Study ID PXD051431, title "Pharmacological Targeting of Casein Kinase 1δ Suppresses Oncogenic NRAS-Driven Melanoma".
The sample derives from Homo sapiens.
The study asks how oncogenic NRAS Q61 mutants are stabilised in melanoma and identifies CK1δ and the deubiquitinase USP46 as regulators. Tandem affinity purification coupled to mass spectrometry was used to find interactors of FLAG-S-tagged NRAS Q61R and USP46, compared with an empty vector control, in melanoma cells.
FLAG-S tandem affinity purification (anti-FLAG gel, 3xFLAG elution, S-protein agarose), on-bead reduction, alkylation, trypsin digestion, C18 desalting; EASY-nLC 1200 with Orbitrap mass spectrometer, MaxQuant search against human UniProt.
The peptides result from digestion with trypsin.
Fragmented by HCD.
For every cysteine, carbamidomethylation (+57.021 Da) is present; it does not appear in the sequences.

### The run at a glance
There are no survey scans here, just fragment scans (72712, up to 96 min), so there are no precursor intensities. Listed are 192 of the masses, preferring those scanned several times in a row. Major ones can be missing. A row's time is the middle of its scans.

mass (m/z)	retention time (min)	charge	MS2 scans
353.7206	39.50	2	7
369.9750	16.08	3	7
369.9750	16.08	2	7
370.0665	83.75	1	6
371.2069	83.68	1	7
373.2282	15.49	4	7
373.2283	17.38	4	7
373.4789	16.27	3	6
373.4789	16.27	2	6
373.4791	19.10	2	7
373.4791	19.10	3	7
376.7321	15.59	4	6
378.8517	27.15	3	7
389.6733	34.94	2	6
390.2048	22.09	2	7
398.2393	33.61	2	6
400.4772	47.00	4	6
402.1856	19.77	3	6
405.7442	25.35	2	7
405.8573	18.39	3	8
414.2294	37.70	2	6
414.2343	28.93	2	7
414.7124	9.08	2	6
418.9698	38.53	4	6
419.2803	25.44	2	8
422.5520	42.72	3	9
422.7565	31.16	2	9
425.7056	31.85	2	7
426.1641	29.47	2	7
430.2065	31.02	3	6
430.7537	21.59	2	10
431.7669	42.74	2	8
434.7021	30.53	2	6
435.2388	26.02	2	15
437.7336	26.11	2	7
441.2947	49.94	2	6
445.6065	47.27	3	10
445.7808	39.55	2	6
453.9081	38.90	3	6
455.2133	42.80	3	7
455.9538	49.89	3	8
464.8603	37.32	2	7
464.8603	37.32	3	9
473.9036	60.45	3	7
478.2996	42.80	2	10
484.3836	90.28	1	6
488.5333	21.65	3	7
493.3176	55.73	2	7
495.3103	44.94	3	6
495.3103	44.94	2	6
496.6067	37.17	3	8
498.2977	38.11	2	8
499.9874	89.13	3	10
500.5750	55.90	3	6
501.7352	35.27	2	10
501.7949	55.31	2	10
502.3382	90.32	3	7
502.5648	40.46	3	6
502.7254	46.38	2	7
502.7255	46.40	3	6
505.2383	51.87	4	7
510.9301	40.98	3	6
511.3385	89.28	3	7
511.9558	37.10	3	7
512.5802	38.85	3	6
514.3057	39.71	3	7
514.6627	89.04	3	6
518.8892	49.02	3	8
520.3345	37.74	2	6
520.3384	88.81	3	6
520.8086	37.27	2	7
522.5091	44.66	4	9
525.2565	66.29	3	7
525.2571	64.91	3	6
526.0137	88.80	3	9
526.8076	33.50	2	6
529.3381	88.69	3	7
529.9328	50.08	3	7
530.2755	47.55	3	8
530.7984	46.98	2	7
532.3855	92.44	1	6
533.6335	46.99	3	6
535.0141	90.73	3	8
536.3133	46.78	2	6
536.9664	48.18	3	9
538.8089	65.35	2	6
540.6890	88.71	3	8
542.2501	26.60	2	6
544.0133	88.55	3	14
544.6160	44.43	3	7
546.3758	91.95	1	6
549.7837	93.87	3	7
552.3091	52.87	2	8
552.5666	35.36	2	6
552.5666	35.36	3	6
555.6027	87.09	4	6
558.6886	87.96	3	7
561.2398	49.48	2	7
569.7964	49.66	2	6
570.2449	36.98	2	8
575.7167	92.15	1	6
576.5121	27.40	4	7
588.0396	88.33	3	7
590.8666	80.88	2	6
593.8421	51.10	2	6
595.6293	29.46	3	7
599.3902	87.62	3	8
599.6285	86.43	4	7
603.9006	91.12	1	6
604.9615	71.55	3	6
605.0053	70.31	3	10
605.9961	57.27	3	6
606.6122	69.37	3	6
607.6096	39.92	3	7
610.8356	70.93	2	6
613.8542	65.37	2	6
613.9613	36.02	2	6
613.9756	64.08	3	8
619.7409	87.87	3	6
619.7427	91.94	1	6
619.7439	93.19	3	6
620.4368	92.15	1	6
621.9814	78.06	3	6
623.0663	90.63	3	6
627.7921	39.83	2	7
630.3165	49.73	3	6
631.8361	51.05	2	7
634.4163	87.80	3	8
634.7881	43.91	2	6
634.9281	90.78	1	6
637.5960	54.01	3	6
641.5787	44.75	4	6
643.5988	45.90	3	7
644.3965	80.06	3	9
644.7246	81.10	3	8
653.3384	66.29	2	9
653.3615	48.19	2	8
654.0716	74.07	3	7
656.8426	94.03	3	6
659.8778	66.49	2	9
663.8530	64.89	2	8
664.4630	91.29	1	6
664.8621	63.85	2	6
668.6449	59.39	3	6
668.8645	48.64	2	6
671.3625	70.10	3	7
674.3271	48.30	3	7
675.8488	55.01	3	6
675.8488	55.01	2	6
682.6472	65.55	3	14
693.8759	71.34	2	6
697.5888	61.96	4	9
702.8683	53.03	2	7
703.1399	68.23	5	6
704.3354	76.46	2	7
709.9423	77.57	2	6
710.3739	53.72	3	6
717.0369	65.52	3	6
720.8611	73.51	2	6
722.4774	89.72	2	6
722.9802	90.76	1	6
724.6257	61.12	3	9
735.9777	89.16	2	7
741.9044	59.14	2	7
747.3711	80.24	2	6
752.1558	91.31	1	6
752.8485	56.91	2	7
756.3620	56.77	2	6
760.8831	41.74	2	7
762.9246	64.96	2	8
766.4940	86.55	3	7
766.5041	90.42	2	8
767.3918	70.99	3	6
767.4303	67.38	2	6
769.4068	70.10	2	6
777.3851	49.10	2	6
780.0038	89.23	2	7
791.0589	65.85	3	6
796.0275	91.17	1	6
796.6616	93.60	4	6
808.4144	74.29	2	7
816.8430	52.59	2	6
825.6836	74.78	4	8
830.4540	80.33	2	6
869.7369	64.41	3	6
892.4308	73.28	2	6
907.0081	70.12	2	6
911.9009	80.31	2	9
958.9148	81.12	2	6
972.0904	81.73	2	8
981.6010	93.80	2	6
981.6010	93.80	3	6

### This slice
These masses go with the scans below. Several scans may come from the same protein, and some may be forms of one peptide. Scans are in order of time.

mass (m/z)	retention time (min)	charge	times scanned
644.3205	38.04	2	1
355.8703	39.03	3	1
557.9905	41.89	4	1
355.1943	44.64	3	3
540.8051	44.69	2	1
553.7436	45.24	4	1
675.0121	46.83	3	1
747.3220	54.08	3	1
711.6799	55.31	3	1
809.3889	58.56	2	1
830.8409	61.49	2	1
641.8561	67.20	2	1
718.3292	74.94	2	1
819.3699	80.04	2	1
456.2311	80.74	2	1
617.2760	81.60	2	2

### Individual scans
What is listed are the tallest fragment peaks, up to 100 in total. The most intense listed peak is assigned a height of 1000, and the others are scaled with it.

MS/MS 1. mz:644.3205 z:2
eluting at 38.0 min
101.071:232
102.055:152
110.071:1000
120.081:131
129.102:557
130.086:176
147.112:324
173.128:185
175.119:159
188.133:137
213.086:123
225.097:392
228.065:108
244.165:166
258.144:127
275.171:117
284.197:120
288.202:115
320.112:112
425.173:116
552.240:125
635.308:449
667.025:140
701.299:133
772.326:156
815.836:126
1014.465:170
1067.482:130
Best match: HSEAFEALQQK
Match probability: 0.95
Peak identities: imm. Q 101.07; imm. E 102.06; imm. H 110.07; imm. F 120.08; y1-H2O 129.10; y1-NH3 130.09; y1 147.11; b2 225.10; y2-NH3 258.14; y2 275.17; b4 425.17; precursor-H2O^2 635.31; b6 701.30; b7 772.33

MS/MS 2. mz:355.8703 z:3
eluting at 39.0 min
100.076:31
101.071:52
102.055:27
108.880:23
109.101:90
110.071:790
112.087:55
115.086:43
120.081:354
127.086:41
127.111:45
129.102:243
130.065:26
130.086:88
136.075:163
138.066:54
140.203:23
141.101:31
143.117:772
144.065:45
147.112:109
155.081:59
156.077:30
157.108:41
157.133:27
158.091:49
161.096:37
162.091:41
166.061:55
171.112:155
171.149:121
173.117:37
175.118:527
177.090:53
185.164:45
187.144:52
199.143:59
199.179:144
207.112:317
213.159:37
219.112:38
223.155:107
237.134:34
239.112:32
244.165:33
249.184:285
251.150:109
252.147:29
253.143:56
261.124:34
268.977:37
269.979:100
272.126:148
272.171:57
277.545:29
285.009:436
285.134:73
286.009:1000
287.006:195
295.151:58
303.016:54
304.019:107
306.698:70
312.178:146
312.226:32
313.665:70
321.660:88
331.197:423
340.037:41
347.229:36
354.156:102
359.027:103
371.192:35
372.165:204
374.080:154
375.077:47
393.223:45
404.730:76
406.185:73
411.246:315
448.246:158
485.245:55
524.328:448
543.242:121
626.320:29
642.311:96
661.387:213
Best match: AVSFHLVHR
Match probability: 0.99
Peak identities: imm. H 110.07; imm. R-NH3 112.09; imm. F 120.08; a2 143.12; y1-H2O 157.11; y1-NH3 158.09; b2 171.11; y1 175.12; y2-NH3 295.15; y2 312.18; y5^2 331.20; internal SFH-H2O 354.16; internal SFH 372.17; y6^2 404.73; y3 411.25; y7^2 448.25; internal SFHL 485.25; y4 524.33; y5 661.39

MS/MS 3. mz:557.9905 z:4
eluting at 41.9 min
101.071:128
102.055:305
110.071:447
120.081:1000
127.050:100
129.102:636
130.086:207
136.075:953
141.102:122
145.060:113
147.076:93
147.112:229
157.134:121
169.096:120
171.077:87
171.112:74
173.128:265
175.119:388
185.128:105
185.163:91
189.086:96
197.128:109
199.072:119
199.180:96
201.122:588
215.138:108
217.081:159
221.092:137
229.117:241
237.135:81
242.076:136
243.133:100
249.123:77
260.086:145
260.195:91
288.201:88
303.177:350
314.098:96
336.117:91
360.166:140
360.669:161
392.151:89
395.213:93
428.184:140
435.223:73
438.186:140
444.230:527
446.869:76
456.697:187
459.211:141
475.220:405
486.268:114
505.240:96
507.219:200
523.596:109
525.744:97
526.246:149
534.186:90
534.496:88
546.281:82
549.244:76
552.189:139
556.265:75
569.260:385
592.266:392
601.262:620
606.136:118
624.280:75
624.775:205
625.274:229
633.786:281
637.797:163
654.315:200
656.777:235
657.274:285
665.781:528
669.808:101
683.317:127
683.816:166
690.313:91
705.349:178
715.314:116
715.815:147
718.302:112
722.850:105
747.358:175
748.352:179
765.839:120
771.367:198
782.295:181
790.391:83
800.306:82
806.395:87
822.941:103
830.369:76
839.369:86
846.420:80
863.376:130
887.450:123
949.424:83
Best match: YGDSEFTVQ[Deamidated]STTGHCVHM[Oxidation]R
Match probability: 0.98
Peak identities: imm. E 102.06; imm. H 110.07; imm. F 120.08; imm. Y 136.08; y1 175.12; b2 221.09; internal GDS-H2O 242.08; internal GDS 260.09; b3 336.12; y3-CH4SO 395.21; y6^2 428.18; y7^2 456.70; y3 459.21; y8-CH4SO^2 475.22; y8^2 507.22; b5-H2O 534.19; b5 552.19; y10-CH4SO^2 569.26; y10^2 601.26; y11-CH4SO^2 633.79; y11-H2O^2 656.78; y11-NH3^2 657.27; y11^2 665.78; y12-CH4SO^2 683.32; y12-CH4SO^2 13C 683.82; y12^2 715.31; y12^2 13C 715.82; y5 718.30; y13^2 765.84; b7-H2O 782.30; b7 800.31; y14-H2O^2 830.37; y14^2 839.37

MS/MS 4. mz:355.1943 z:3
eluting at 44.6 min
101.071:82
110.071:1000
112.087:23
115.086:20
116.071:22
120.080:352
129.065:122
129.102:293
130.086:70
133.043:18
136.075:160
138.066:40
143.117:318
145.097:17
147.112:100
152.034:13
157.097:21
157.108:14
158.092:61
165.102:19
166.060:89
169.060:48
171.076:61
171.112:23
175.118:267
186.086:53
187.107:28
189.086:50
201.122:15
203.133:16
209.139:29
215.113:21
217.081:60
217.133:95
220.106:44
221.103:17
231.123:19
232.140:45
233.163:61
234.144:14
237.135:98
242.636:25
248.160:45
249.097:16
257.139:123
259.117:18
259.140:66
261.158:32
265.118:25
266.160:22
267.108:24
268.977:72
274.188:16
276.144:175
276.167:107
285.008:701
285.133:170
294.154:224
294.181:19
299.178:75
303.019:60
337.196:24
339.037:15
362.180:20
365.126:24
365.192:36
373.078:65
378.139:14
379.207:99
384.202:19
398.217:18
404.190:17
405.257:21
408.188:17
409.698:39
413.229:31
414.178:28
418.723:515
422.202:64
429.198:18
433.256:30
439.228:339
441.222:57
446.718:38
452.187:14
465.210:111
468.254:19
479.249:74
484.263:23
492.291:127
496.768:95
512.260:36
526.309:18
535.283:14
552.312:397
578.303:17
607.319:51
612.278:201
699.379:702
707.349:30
Best match: AGVHFIYTR
Match probability: 0.99
Peak identities: a2 101.07; imm. H 110.07; imm. R-NH3 112.09; imm. F 120.08; b2 129.07; internal GV-CO 129.10; imm. Y 136.08; internal GV 157.10; y1-H2O 157.11; y1-NH3 158.09; y1 175.12; internal VH-CO 209.14; internal FI-CO 233.16; internal VH 237.14; internal HF-CO 257.14; y2-NH3 259.14; internal FI 261.16; internal YT 265.12; y2 276.17; internal HF 285.13; internal GVH 294.15; a4 337.20; b4 365.19; internal VHF 384.20; internal HFI 398.22; y6^2 418.72; y3-NH3 422.20; y3 439.23; internal GVHF 441.22; y7^2 468.25; a5 484.26; y8^2 496.77; b5 512.26; y4-NH3 535.28; y4 552.31; y5 699.38

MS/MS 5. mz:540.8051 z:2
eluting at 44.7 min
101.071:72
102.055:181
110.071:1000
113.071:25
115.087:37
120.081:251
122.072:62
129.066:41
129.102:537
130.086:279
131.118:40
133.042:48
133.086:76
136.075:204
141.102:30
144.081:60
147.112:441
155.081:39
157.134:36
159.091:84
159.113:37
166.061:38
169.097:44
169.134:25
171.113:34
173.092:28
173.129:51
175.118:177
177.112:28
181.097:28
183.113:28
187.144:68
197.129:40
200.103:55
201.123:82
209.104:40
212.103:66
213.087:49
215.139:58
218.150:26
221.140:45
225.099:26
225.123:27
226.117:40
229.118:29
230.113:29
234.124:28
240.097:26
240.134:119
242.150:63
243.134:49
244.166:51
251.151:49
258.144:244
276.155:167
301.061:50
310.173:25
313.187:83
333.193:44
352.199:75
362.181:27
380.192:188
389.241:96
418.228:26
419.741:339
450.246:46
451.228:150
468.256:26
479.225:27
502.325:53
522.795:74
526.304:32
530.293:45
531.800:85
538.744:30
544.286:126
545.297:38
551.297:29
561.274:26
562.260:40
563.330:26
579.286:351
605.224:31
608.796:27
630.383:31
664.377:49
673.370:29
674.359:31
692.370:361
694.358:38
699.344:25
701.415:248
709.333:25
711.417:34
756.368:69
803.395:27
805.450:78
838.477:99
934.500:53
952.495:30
Best match: TGRYTLIEK
Match probability: 0.95
Peak identities: imm. E 102.06; y1-H2O 129.10; y1-NH3 130.09; imm. Y 136.08; y1 147.11; y2-H2O 258.14; y2 276.16; y3 389.24; y4 502.33; precursor-H2O^2 531.80; b5-H2O 561.27; b5-NH3 562.26; b5 579.29; a6 664.38; b6-H2O 674.36; b6 692.37; b7 805.45; b8 934.50

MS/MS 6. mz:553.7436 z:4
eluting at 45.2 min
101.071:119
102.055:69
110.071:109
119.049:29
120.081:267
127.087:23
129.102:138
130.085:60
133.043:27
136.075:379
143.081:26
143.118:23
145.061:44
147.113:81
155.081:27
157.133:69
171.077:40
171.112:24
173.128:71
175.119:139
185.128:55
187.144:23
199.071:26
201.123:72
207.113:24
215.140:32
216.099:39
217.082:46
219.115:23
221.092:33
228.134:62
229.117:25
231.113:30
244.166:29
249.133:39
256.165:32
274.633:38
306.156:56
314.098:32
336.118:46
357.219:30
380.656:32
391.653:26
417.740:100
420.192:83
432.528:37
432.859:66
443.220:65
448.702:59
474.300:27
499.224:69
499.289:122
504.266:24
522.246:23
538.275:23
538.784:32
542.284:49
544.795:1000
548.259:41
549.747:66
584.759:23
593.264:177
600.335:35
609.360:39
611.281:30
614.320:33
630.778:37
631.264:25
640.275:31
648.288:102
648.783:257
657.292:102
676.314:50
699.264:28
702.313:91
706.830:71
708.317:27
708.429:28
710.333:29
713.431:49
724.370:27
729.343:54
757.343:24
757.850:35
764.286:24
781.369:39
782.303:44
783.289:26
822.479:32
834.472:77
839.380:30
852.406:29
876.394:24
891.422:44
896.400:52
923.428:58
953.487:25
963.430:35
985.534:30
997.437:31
Compared with scan 3, the neutral mass is about 16.99 Da lighter. Shared peaks include scan 3's b2, b3 and y1. Shifted by that mass, divided by the ion's charge: that scan's y11^2 to 657.29, y12^2 to 706.83, y13^2 to 757.34.
Best match: YGDSEFTVQSTTGHCVHMR
Match probability: 0.99
Peak identities: imm. Q 101.07; imm. E 102.06; imm. H 110.07; imm. F 120.08; imm. C(cam) 133.04; imm. Y 136.08; y1 175.12; b2 221.09; y2 306.16; b3 336.12; y6^2 420.19; y3 443.22; y7^2 448.70; y8^2 499.22; y4 542.28; y9^2 549.75; y10-NH3^2 584.76; y10^2 593.26; y11-H2O^2 648.29; y11-NH3^2 648.78; y11^2 657.29; b6 699.26; y5 702.31; y12^2 706.83; y13^2 757.34; y13^2 13C 757.85; b7-H2O 782.30; y6 839.38; y7 896.40; y8 997.44

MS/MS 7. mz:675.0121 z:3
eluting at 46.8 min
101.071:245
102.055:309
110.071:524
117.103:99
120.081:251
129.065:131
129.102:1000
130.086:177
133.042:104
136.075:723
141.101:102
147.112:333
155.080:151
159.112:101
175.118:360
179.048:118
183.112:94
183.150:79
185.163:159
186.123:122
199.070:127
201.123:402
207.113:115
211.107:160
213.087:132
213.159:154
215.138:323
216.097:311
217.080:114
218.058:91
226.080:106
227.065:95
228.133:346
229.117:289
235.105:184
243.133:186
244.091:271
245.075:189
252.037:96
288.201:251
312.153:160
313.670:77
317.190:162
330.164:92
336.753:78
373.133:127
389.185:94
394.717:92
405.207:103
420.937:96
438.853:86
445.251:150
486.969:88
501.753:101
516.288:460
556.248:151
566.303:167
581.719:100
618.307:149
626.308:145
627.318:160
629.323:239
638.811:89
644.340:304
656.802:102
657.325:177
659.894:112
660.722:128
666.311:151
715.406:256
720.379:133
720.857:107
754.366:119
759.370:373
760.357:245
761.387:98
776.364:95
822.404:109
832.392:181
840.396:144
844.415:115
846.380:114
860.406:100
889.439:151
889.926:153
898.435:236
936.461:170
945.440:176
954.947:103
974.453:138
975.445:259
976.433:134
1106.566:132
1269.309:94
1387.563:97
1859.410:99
Best match: VQEQVHTLLSQ[Deamidated]DQAQAAR
Match probability: 0.70
Competing matches: VQEQ[Deamidated]VHTLLSQDQAQAAR 0.15
These differ only in where the modification sits.
Peak identities (top candidate): imm. Q 101.07; imm. E 102.06; imm. H 110.07; y1 175.12; b2-NH3 211.11; b2 228.13; internal LSQ[Deamidated]-H2O 312.15; y3 317.19; internal LSQ[Deamidated] 330.16; internal Q[Deamidated]DQ 373.13; y4 445.25; y5 516.29; b5-H2O 566.30; y6-NH3 627.32; y6 644.34; y13^2 720.38; b13^2 754.37; y7 759.37; y14-NH3^2 761.39; b7 822.40; b16^2 889.44; y16-NH3^2 889.93; y16^2 898.44; y9 975.45

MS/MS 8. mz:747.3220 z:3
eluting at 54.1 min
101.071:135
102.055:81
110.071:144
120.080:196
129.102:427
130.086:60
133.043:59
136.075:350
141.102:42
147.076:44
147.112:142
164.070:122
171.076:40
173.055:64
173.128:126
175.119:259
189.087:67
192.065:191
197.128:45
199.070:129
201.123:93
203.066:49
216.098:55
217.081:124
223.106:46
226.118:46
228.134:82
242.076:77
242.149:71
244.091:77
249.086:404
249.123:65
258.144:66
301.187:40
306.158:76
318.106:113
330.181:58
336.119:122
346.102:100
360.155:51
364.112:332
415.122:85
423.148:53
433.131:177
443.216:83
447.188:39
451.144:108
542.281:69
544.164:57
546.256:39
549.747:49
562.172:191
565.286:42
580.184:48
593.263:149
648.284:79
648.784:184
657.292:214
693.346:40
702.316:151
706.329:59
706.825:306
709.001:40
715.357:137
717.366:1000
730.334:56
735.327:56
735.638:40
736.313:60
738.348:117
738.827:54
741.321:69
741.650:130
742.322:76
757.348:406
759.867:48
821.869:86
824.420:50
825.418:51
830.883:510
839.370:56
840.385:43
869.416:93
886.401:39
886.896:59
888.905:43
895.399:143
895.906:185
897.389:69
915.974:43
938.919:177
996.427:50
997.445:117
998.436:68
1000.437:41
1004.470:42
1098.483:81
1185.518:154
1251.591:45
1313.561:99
Against scan 6, the neutral mass is about 28.00 Da heavier. The peaks in common include that scan's y5, y6, y8, y9^2, y10^2, y11^2, y12^2 and y13^2. Moved by the same mass: that scan's b2 to 249.09, b3 to 364.11.
Best match: [Formyl]-YGDSEFTVQSTTGHCVHMR
Match probability: 0.85
Peak identities: imm. Q 101.07; imm. E 102.06; imm. H 110.07; imm. F 120.08; imm. C(cam) 133.04; imm. Y 136.08; a1 164.07; internal ST-H2O 171.08; internal GD 173.06; internal TV-CO 173.13; y1 175.12; internal ST 189.09; b1 192.07; internal SE-H2O 199.07; internal TV 201.12; internal DS 203.07; internal QS 216.10; internal SE 217.08; internal VQ 228.13; b2 249.09; internal FT 249.12; y2 306.16; a3 336.12; b3-H2O 346.10; b3 364.11; a4 423.15; b4-H2O 433.13; y3 443.22; b4 451.14; y4 542.28; y9^2 549.75; b5-H2O 562.17; b5 580.18; y10^2 593.26; y11-H2O^2 648.28; y11-NH3^2 648.78; y11^2 657.29; y5 702.32; y12^2 706.83; y13^2 757.35; y14^2 830.88; y6 839.37; y15-H2O^2 886.40; y15-NH3^2 886.90; y15^2 895.40; y15^2 13C 895.91; y16^2 938.92; y17^2 996.43; y8 997.45; y9 1098.48; y10 1185.52

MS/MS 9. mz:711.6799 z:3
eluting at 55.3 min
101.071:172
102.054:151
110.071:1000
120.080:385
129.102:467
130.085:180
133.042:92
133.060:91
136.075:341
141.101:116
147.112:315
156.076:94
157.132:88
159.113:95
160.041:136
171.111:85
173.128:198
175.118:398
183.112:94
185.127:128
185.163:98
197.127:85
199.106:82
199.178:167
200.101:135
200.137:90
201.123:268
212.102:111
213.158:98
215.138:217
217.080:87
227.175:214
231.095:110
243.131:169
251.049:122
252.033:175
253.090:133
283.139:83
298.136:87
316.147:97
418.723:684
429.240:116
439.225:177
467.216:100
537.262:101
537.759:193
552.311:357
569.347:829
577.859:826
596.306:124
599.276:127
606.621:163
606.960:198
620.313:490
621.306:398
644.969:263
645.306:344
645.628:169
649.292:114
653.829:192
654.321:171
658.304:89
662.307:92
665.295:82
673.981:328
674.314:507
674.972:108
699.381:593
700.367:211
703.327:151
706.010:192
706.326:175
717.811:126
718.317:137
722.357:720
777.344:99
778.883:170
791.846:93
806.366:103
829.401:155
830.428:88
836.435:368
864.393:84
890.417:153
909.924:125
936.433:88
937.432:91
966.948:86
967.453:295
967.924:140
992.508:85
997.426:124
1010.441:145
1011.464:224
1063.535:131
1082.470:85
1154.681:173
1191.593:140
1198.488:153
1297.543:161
Against scan 4, the neutral mass is about 1069.46 Da heavier. Recurring here: that scan's y1, y3, y4, y5 and y6^2.
Best match: LSDCTIHDGAAGVHFIYTR
Match probability: 0.99
Peak identities: imm. H 110.07; imm. F 120.08; imm. C(cam) 133.04; imm. Y 136.08; a2 173.13; y1 175.12; b2-H2O 183.11; internal GAA 200.10; b2 201.12; b3-H2O 298.14; b3 316.15; y6^2 418.72; y3 439.23; y4 552.31; y11^2 596.31; y17^3 644.97; y12-NH3^2 645.31; b13^2 649.29; y12^2 653.83; y18^3 673.98; y18^3 13C 674.31; y5 699.38; y13^2 722.36; y6 836.44; y17^2 966.95

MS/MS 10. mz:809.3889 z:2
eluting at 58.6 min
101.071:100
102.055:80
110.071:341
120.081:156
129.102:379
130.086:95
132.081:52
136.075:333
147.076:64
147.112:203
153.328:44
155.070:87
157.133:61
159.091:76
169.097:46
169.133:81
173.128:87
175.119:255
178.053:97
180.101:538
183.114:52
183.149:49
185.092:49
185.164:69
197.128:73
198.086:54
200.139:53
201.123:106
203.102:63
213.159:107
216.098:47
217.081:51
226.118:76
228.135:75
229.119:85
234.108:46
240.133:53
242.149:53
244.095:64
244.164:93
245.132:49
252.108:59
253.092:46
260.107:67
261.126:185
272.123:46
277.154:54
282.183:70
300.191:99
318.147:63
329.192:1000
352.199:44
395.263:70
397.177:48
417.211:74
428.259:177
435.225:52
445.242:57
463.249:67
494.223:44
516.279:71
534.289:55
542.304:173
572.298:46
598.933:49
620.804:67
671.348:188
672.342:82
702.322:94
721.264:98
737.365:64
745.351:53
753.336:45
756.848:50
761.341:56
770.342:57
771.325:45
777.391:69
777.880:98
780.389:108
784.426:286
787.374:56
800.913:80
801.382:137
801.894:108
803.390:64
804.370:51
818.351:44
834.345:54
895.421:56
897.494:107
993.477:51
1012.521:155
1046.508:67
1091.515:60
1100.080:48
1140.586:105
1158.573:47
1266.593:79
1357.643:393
Best match: LM[Oxidation]GCQDILENVPGR
Match probability: 0.99
Peak identities: imm. Q 101.07; imm. E 102.06; y1 175.12; b2-CH4SO 197.13; b2 261.13; b3 318.15; y3 329.19; y4 428.26; y5 542.30; y6 671.35; b6 721.26; b7-CH4SO 770.34; precursor-CH4SO^2 777.39; y7 784.43; b7 834.35; y10 1140.59; y12 1357.64

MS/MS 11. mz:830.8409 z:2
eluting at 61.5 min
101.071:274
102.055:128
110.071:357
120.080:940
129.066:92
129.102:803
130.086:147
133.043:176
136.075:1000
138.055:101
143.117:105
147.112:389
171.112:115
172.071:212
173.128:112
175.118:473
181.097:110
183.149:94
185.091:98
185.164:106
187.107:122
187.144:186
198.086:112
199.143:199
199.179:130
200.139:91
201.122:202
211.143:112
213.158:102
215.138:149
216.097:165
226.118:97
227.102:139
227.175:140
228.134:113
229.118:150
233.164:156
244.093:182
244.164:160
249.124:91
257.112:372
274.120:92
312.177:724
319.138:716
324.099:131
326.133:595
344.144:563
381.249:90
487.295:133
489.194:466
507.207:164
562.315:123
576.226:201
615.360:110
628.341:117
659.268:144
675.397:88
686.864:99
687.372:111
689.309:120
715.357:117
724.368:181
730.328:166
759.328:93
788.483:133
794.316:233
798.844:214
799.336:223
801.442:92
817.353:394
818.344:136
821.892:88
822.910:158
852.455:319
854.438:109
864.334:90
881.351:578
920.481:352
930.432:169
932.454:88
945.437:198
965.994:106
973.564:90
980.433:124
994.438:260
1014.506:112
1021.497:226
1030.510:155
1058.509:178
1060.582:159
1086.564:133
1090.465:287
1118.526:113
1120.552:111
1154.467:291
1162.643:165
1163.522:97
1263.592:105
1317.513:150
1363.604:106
Best match: [Formyl]-DLSYCLSGM[Oxidation]YDHR
Match probability: 0.90
Peak identities: imm. H 110.07; imm. C(cam) 133.04; imm. Y 136.08; y1 175.12; a2 229.12; b2 257.11; y2 312.18; b3-H2O 326.13; b3 344.14; b4-H2O 489.19; b4 507.21; y10^2 659.27; y6-CH4SO 730.33; y12^2 759.33; y6 794.32; y7-CH4SO 817.35; y7-NH3 864.33; y7 881.35; y8 994.44; y9-CH4SO 1090.47; y9 1154.47

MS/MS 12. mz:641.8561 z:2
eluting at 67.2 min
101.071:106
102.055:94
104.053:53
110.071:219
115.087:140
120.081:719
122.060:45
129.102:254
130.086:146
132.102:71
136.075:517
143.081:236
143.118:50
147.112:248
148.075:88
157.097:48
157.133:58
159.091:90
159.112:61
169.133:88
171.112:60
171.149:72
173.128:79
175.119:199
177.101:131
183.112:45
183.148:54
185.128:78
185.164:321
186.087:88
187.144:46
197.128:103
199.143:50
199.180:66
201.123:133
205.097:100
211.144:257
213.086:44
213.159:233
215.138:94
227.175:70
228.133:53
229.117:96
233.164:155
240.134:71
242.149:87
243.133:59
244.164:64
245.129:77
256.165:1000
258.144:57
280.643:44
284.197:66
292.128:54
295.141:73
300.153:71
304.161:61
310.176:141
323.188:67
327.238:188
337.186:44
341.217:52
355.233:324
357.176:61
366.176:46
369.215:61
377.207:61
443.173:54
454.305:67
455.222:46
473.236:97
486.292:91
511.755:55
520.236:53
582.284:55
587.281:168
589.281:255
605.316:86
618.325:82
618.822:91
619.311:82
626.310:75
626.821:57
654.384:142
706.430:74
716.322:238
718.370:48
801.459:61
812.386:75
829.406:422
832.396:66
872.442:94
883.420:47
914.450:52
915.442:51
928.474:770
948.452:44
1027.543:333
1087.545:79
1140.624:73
Best match: AALVVLENYYK
Match probability: 0.99
Peak identities: imm. E 102.06; a2 115.09; y1-H2O 129.10; y1-NH3 130.09; imm. Y 136.08; b2 143.08; y1 147.11; b3 256.17; internal ALV 284.20; y2 310.18; a4 327.24; b4 355.23; internal LEN 357.18; b5 454.31; y3 473.24; internal LENY 520.24; y4 587.28; y5 716.32; y6-NH3 812.39; y6 829.41; y7 928.47; y8 1027.54; y9 1140.62

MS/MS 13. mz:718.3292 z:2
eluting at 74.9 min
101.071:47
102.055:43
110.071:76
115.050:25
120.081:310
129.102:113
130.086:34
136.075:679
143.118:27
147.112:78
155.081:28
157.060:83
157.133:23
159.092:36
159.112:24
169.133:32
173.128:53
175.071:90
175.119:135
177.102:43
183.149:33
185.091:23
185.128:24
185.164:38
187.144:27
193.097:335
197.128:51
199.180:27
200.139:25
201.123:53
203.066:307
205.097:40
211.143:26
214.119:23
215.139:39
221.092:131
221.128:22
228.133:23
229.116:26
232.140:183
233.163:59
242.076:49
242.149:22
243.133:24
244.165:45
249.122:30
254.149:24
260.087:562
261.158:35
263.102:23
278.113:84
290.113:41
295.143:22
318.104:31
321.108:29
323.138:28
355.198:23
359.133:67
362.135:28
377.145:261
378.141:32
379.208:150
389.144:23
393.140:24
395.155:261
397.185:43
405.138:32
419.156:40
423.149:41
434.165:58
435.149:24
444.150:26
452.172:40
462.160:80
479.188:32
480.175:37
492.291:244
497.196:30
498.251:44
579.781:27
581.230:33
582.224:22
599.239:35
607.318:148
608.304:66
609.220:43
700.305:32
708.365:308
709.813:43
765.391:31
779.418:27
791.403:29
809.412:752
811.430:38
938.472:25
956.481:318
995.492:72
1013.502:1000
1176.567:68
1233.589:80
Best match: SDGYGFTTDLFGR
Match probability: 0.99
Peak identities: imm. F 120.08; imm. Y 136.08; a2 175.07; y1 175.12; internal GF-CO 177.10; internal GY-CO 193.10; internal DL-CO 201.12; b2 203.07; internal GF 205.10; internal GY 221.09; internal FT-CO 221.13; internal DL 229.12; y2 232.14; internal LF-CO 233.16; b3-H2O 242.08; internal FT 249.12; b3 260.09; internal LF 261.16; internal GYG 278.11; y3 379.21; internal DGYG 393.14; a4 395.16; b4-H2O 405.14; b4 423.15; b5-H2O 462.16; b5 480.18; y4 492.29; y9-H2O^2 498.25; y10-H2O^2 579.78; y5 607.32; y6 708.37; precursor-NH3^2 709.81; y7-H2O 791.40; y7 809.41; y8-H2O 938.47; y8 956.48; y9-H2O 995.49; y9 1013.50; y10 1176.57; y11 1233.59

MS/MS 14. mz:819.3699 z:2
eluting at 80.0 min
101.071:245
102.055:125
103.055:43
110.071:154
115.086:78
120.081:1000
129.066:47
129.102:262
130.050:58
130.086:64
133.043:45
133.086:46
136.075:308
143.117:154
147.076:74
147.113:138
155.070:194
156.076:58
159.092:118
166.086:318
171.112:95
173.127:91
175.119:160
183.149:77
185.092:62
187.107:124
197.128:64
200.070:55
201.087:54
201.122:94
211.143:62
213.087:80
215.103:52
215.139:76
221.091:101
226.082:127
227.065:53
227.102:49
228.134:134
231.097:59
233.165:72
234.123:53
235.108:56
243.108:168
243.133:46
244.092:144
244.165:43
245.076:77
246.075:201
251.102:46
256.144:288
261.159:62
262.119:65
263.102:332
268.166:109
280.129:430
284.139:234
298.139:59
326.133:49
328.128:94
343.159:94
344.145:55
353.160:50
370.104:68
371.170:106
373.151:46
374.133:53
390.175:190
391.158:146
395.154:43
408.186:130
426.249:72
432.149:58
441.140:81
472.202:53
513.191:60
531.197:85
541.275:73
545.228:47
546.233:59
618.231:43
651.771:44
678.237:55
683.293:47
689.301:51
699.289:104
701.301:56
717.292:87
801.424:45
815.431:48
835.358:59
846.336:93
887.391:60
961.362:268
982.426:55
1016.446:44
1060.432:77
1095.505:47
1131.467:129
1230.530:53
Best match: GLPWSCSVEDVQNF
Match probability: 0.99
Peak identities: imm. Q 101.07; imm. E 102.06; imm. F 120.08; imm. C(cam) 133.04; a2 143.12; imm. W 159.09; y1 166.09; b2 171.11; y2-H2O 262.12; y2-NH3 263.10; b3 268.17; y2 280.13; internal VED-H2O 326.13; internal DVQ 343.16; internal VED 344.15; internal PWS-H2O 353.16; internal PWS 371.17; y3-H2O 390.18; y3-NH3 391.16; y3 408.19; internal EDVQ 472.20; internal PWSC 531.20; b5 541.28; internal PWSCS 618.23; b6-H2O 683.29; b6 701.30; b9 1016.45; b10 1131.47; b11 1230.53

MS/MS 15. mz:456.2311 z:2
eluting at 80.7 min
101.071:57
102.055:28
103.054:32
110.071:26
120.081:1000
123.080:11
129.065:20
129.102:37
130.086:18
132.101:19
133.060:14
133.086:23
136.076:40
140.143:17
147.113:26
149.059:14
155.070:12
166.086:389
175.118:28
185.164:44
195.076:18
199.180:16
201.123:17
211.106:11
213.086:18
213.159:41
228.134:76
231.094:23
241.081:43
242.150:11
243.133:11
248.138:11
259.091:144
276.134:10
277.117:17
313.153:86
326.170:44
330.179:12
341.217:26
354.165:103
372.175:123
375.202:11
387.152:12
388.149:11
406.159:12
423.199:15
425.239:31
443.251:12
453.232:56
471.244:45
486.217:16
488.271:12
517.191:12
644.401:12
Best match: EEIVQFF
Match probability: 0.98
Peak identities: imm. Q 101.07; a1 102.06; imm. F 120.08; y1 166.09; internal IV-CO 185.16; internal IV 213.16; internal VQ 228.13; a2 231.09; b2-H2O 241.08; internal EI 243.13; internal QF-CO 248.14; b2 259.09; internal QF 276.13; y2 313.15; internal IVQ 341.22; b3-H2O 354.17; b3 372.18; internal VQF 375.20; y3-H2O 423.20; a4 443.25; b4-H2O 453.23; b4 471.24

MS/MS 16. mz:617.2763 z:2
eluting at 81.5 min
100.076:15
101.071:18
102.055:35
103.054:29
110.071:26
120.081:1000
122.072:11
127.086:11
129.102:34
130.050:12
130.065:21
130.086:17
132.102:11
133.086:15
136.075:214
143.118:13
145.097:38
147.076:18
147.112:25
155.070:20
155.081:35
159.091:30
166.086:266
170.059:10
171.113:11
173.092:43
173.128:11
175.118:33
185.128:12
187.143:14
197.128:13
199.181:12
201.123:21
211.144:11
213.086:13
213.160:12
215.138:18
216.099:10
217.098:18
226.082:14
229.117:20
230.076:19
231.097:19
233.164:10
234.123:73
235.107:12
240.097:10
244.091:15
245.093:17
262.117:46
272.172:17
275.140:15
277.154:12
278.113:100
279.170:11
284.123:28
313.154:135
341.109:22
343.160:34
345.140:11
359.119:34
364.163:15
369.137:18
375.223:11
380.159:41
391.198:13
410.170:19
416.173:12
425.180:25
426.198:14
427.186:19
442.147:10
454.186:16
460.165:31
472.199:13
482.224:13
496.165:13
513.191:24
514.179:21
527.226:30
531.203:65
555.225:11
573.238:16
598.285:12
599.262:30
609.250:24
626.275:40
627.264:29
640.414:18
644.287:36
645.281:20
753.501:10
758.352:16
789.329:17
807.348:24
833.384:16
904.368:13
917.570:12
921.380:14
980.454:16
Best match: ATENDIYNFF
Match probability: 0.99
Peak identities: imm. E 102.06; imm. F 120.08; imm. Y 136.08; a2 145.10; b2-H2O 155.08; y1 166.09; b2 173.09; internal DI-CO 201.12; internal TE-H2O 213.09; internal EN-CO 216.10; internal EN-H2O 226.08; internal DI 229.12; internal ND 230.08; internal TE 231.10; internal NF-CO 234.12; internal EN 244.09; internal NF 262.12; internal IY 277.15; internal YN 278.11; b3-H2O 284.12; y2 313.15; internal END-H2O 341.11; internal NDI 343.16; internal TEN 345.14; internal END 359.12; internal IYN 391.20; y3-NH3 410.17; b4 416.17; internal YNF 425.18; internal TEND 460.17; internal ENDI 472.20; b5-H2O 513.19; b5-NH3 514.18; b5 531.20; y4-NH3 573.24; b6-H2O 626.28; b6-NH3 627.26; b6 644.29; b7 807.35; b8-NH3 904.37

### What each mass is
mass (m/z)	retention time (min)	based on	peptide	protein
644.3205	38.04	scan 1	HSEAFEALQQK	CKAP4
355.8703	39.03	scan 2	AVSFHLVHR	LTV1
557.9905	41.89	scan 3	YGDSEFTVQ[Deamidated]STTGHCVHM[Oxidation]R	HNRNPF
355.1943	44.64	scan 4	AGVHFIYTR	HNRNPF
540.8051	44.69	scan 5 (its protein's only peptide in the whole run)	TGRYTLIEK	RASSF8 (rests on one peptide)
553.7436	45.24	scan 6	YGDSEFTVQSTTGHCVHMR	HNRNPF
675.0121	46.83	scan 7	VQEQVHTLLSQ[Deamidated]DQAQAAR (site uncertain)	CKAP4
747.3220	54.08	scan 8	[Formyl]-YGDSEFTVQSTTGHCVHMR	HNRNPF
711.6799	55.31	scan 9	LSDCTIHDGAAGVHFIYTR	HNRNPF
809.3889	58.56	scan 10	LM[Oxidation]GCQDILENVPGR	PKN2
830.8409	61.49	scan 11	[Formyl]-DLSYCLSGM[Oxidation]YDHR	HNRNPF
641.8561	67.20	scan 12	AALVVLENYYK	VANGL1
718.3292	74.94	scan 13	SDGYGFTTDLFGR	HNRNPF
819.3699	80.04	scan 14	GLPWSCSVEDVQNF	HNRNPF
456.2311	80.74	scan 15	EEIVQFF	HNRNPF (or a close relative)
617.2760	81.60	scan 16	ATENDIYNFF	HNRNPF (or a close relative)

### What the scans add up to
- Scans 1 and 7: 2 peptides of Cytoskeleton-associated protein 4 (CKAP4, Q07065). These scans cover residues 395-405 and 506-523 of its 602 residues.
- Scans 3, 4, 6, 8, 9, 11, 13, 14, 15 and 16: 8 peptides of Heterogeneous nuclear ribonucleoprotein F (HNRNPF, P52597). These scans cover residues 17-49, 125-131, 250-294 and 300-309 of its 415 residues. 2 of the peptides could also come from a close relative.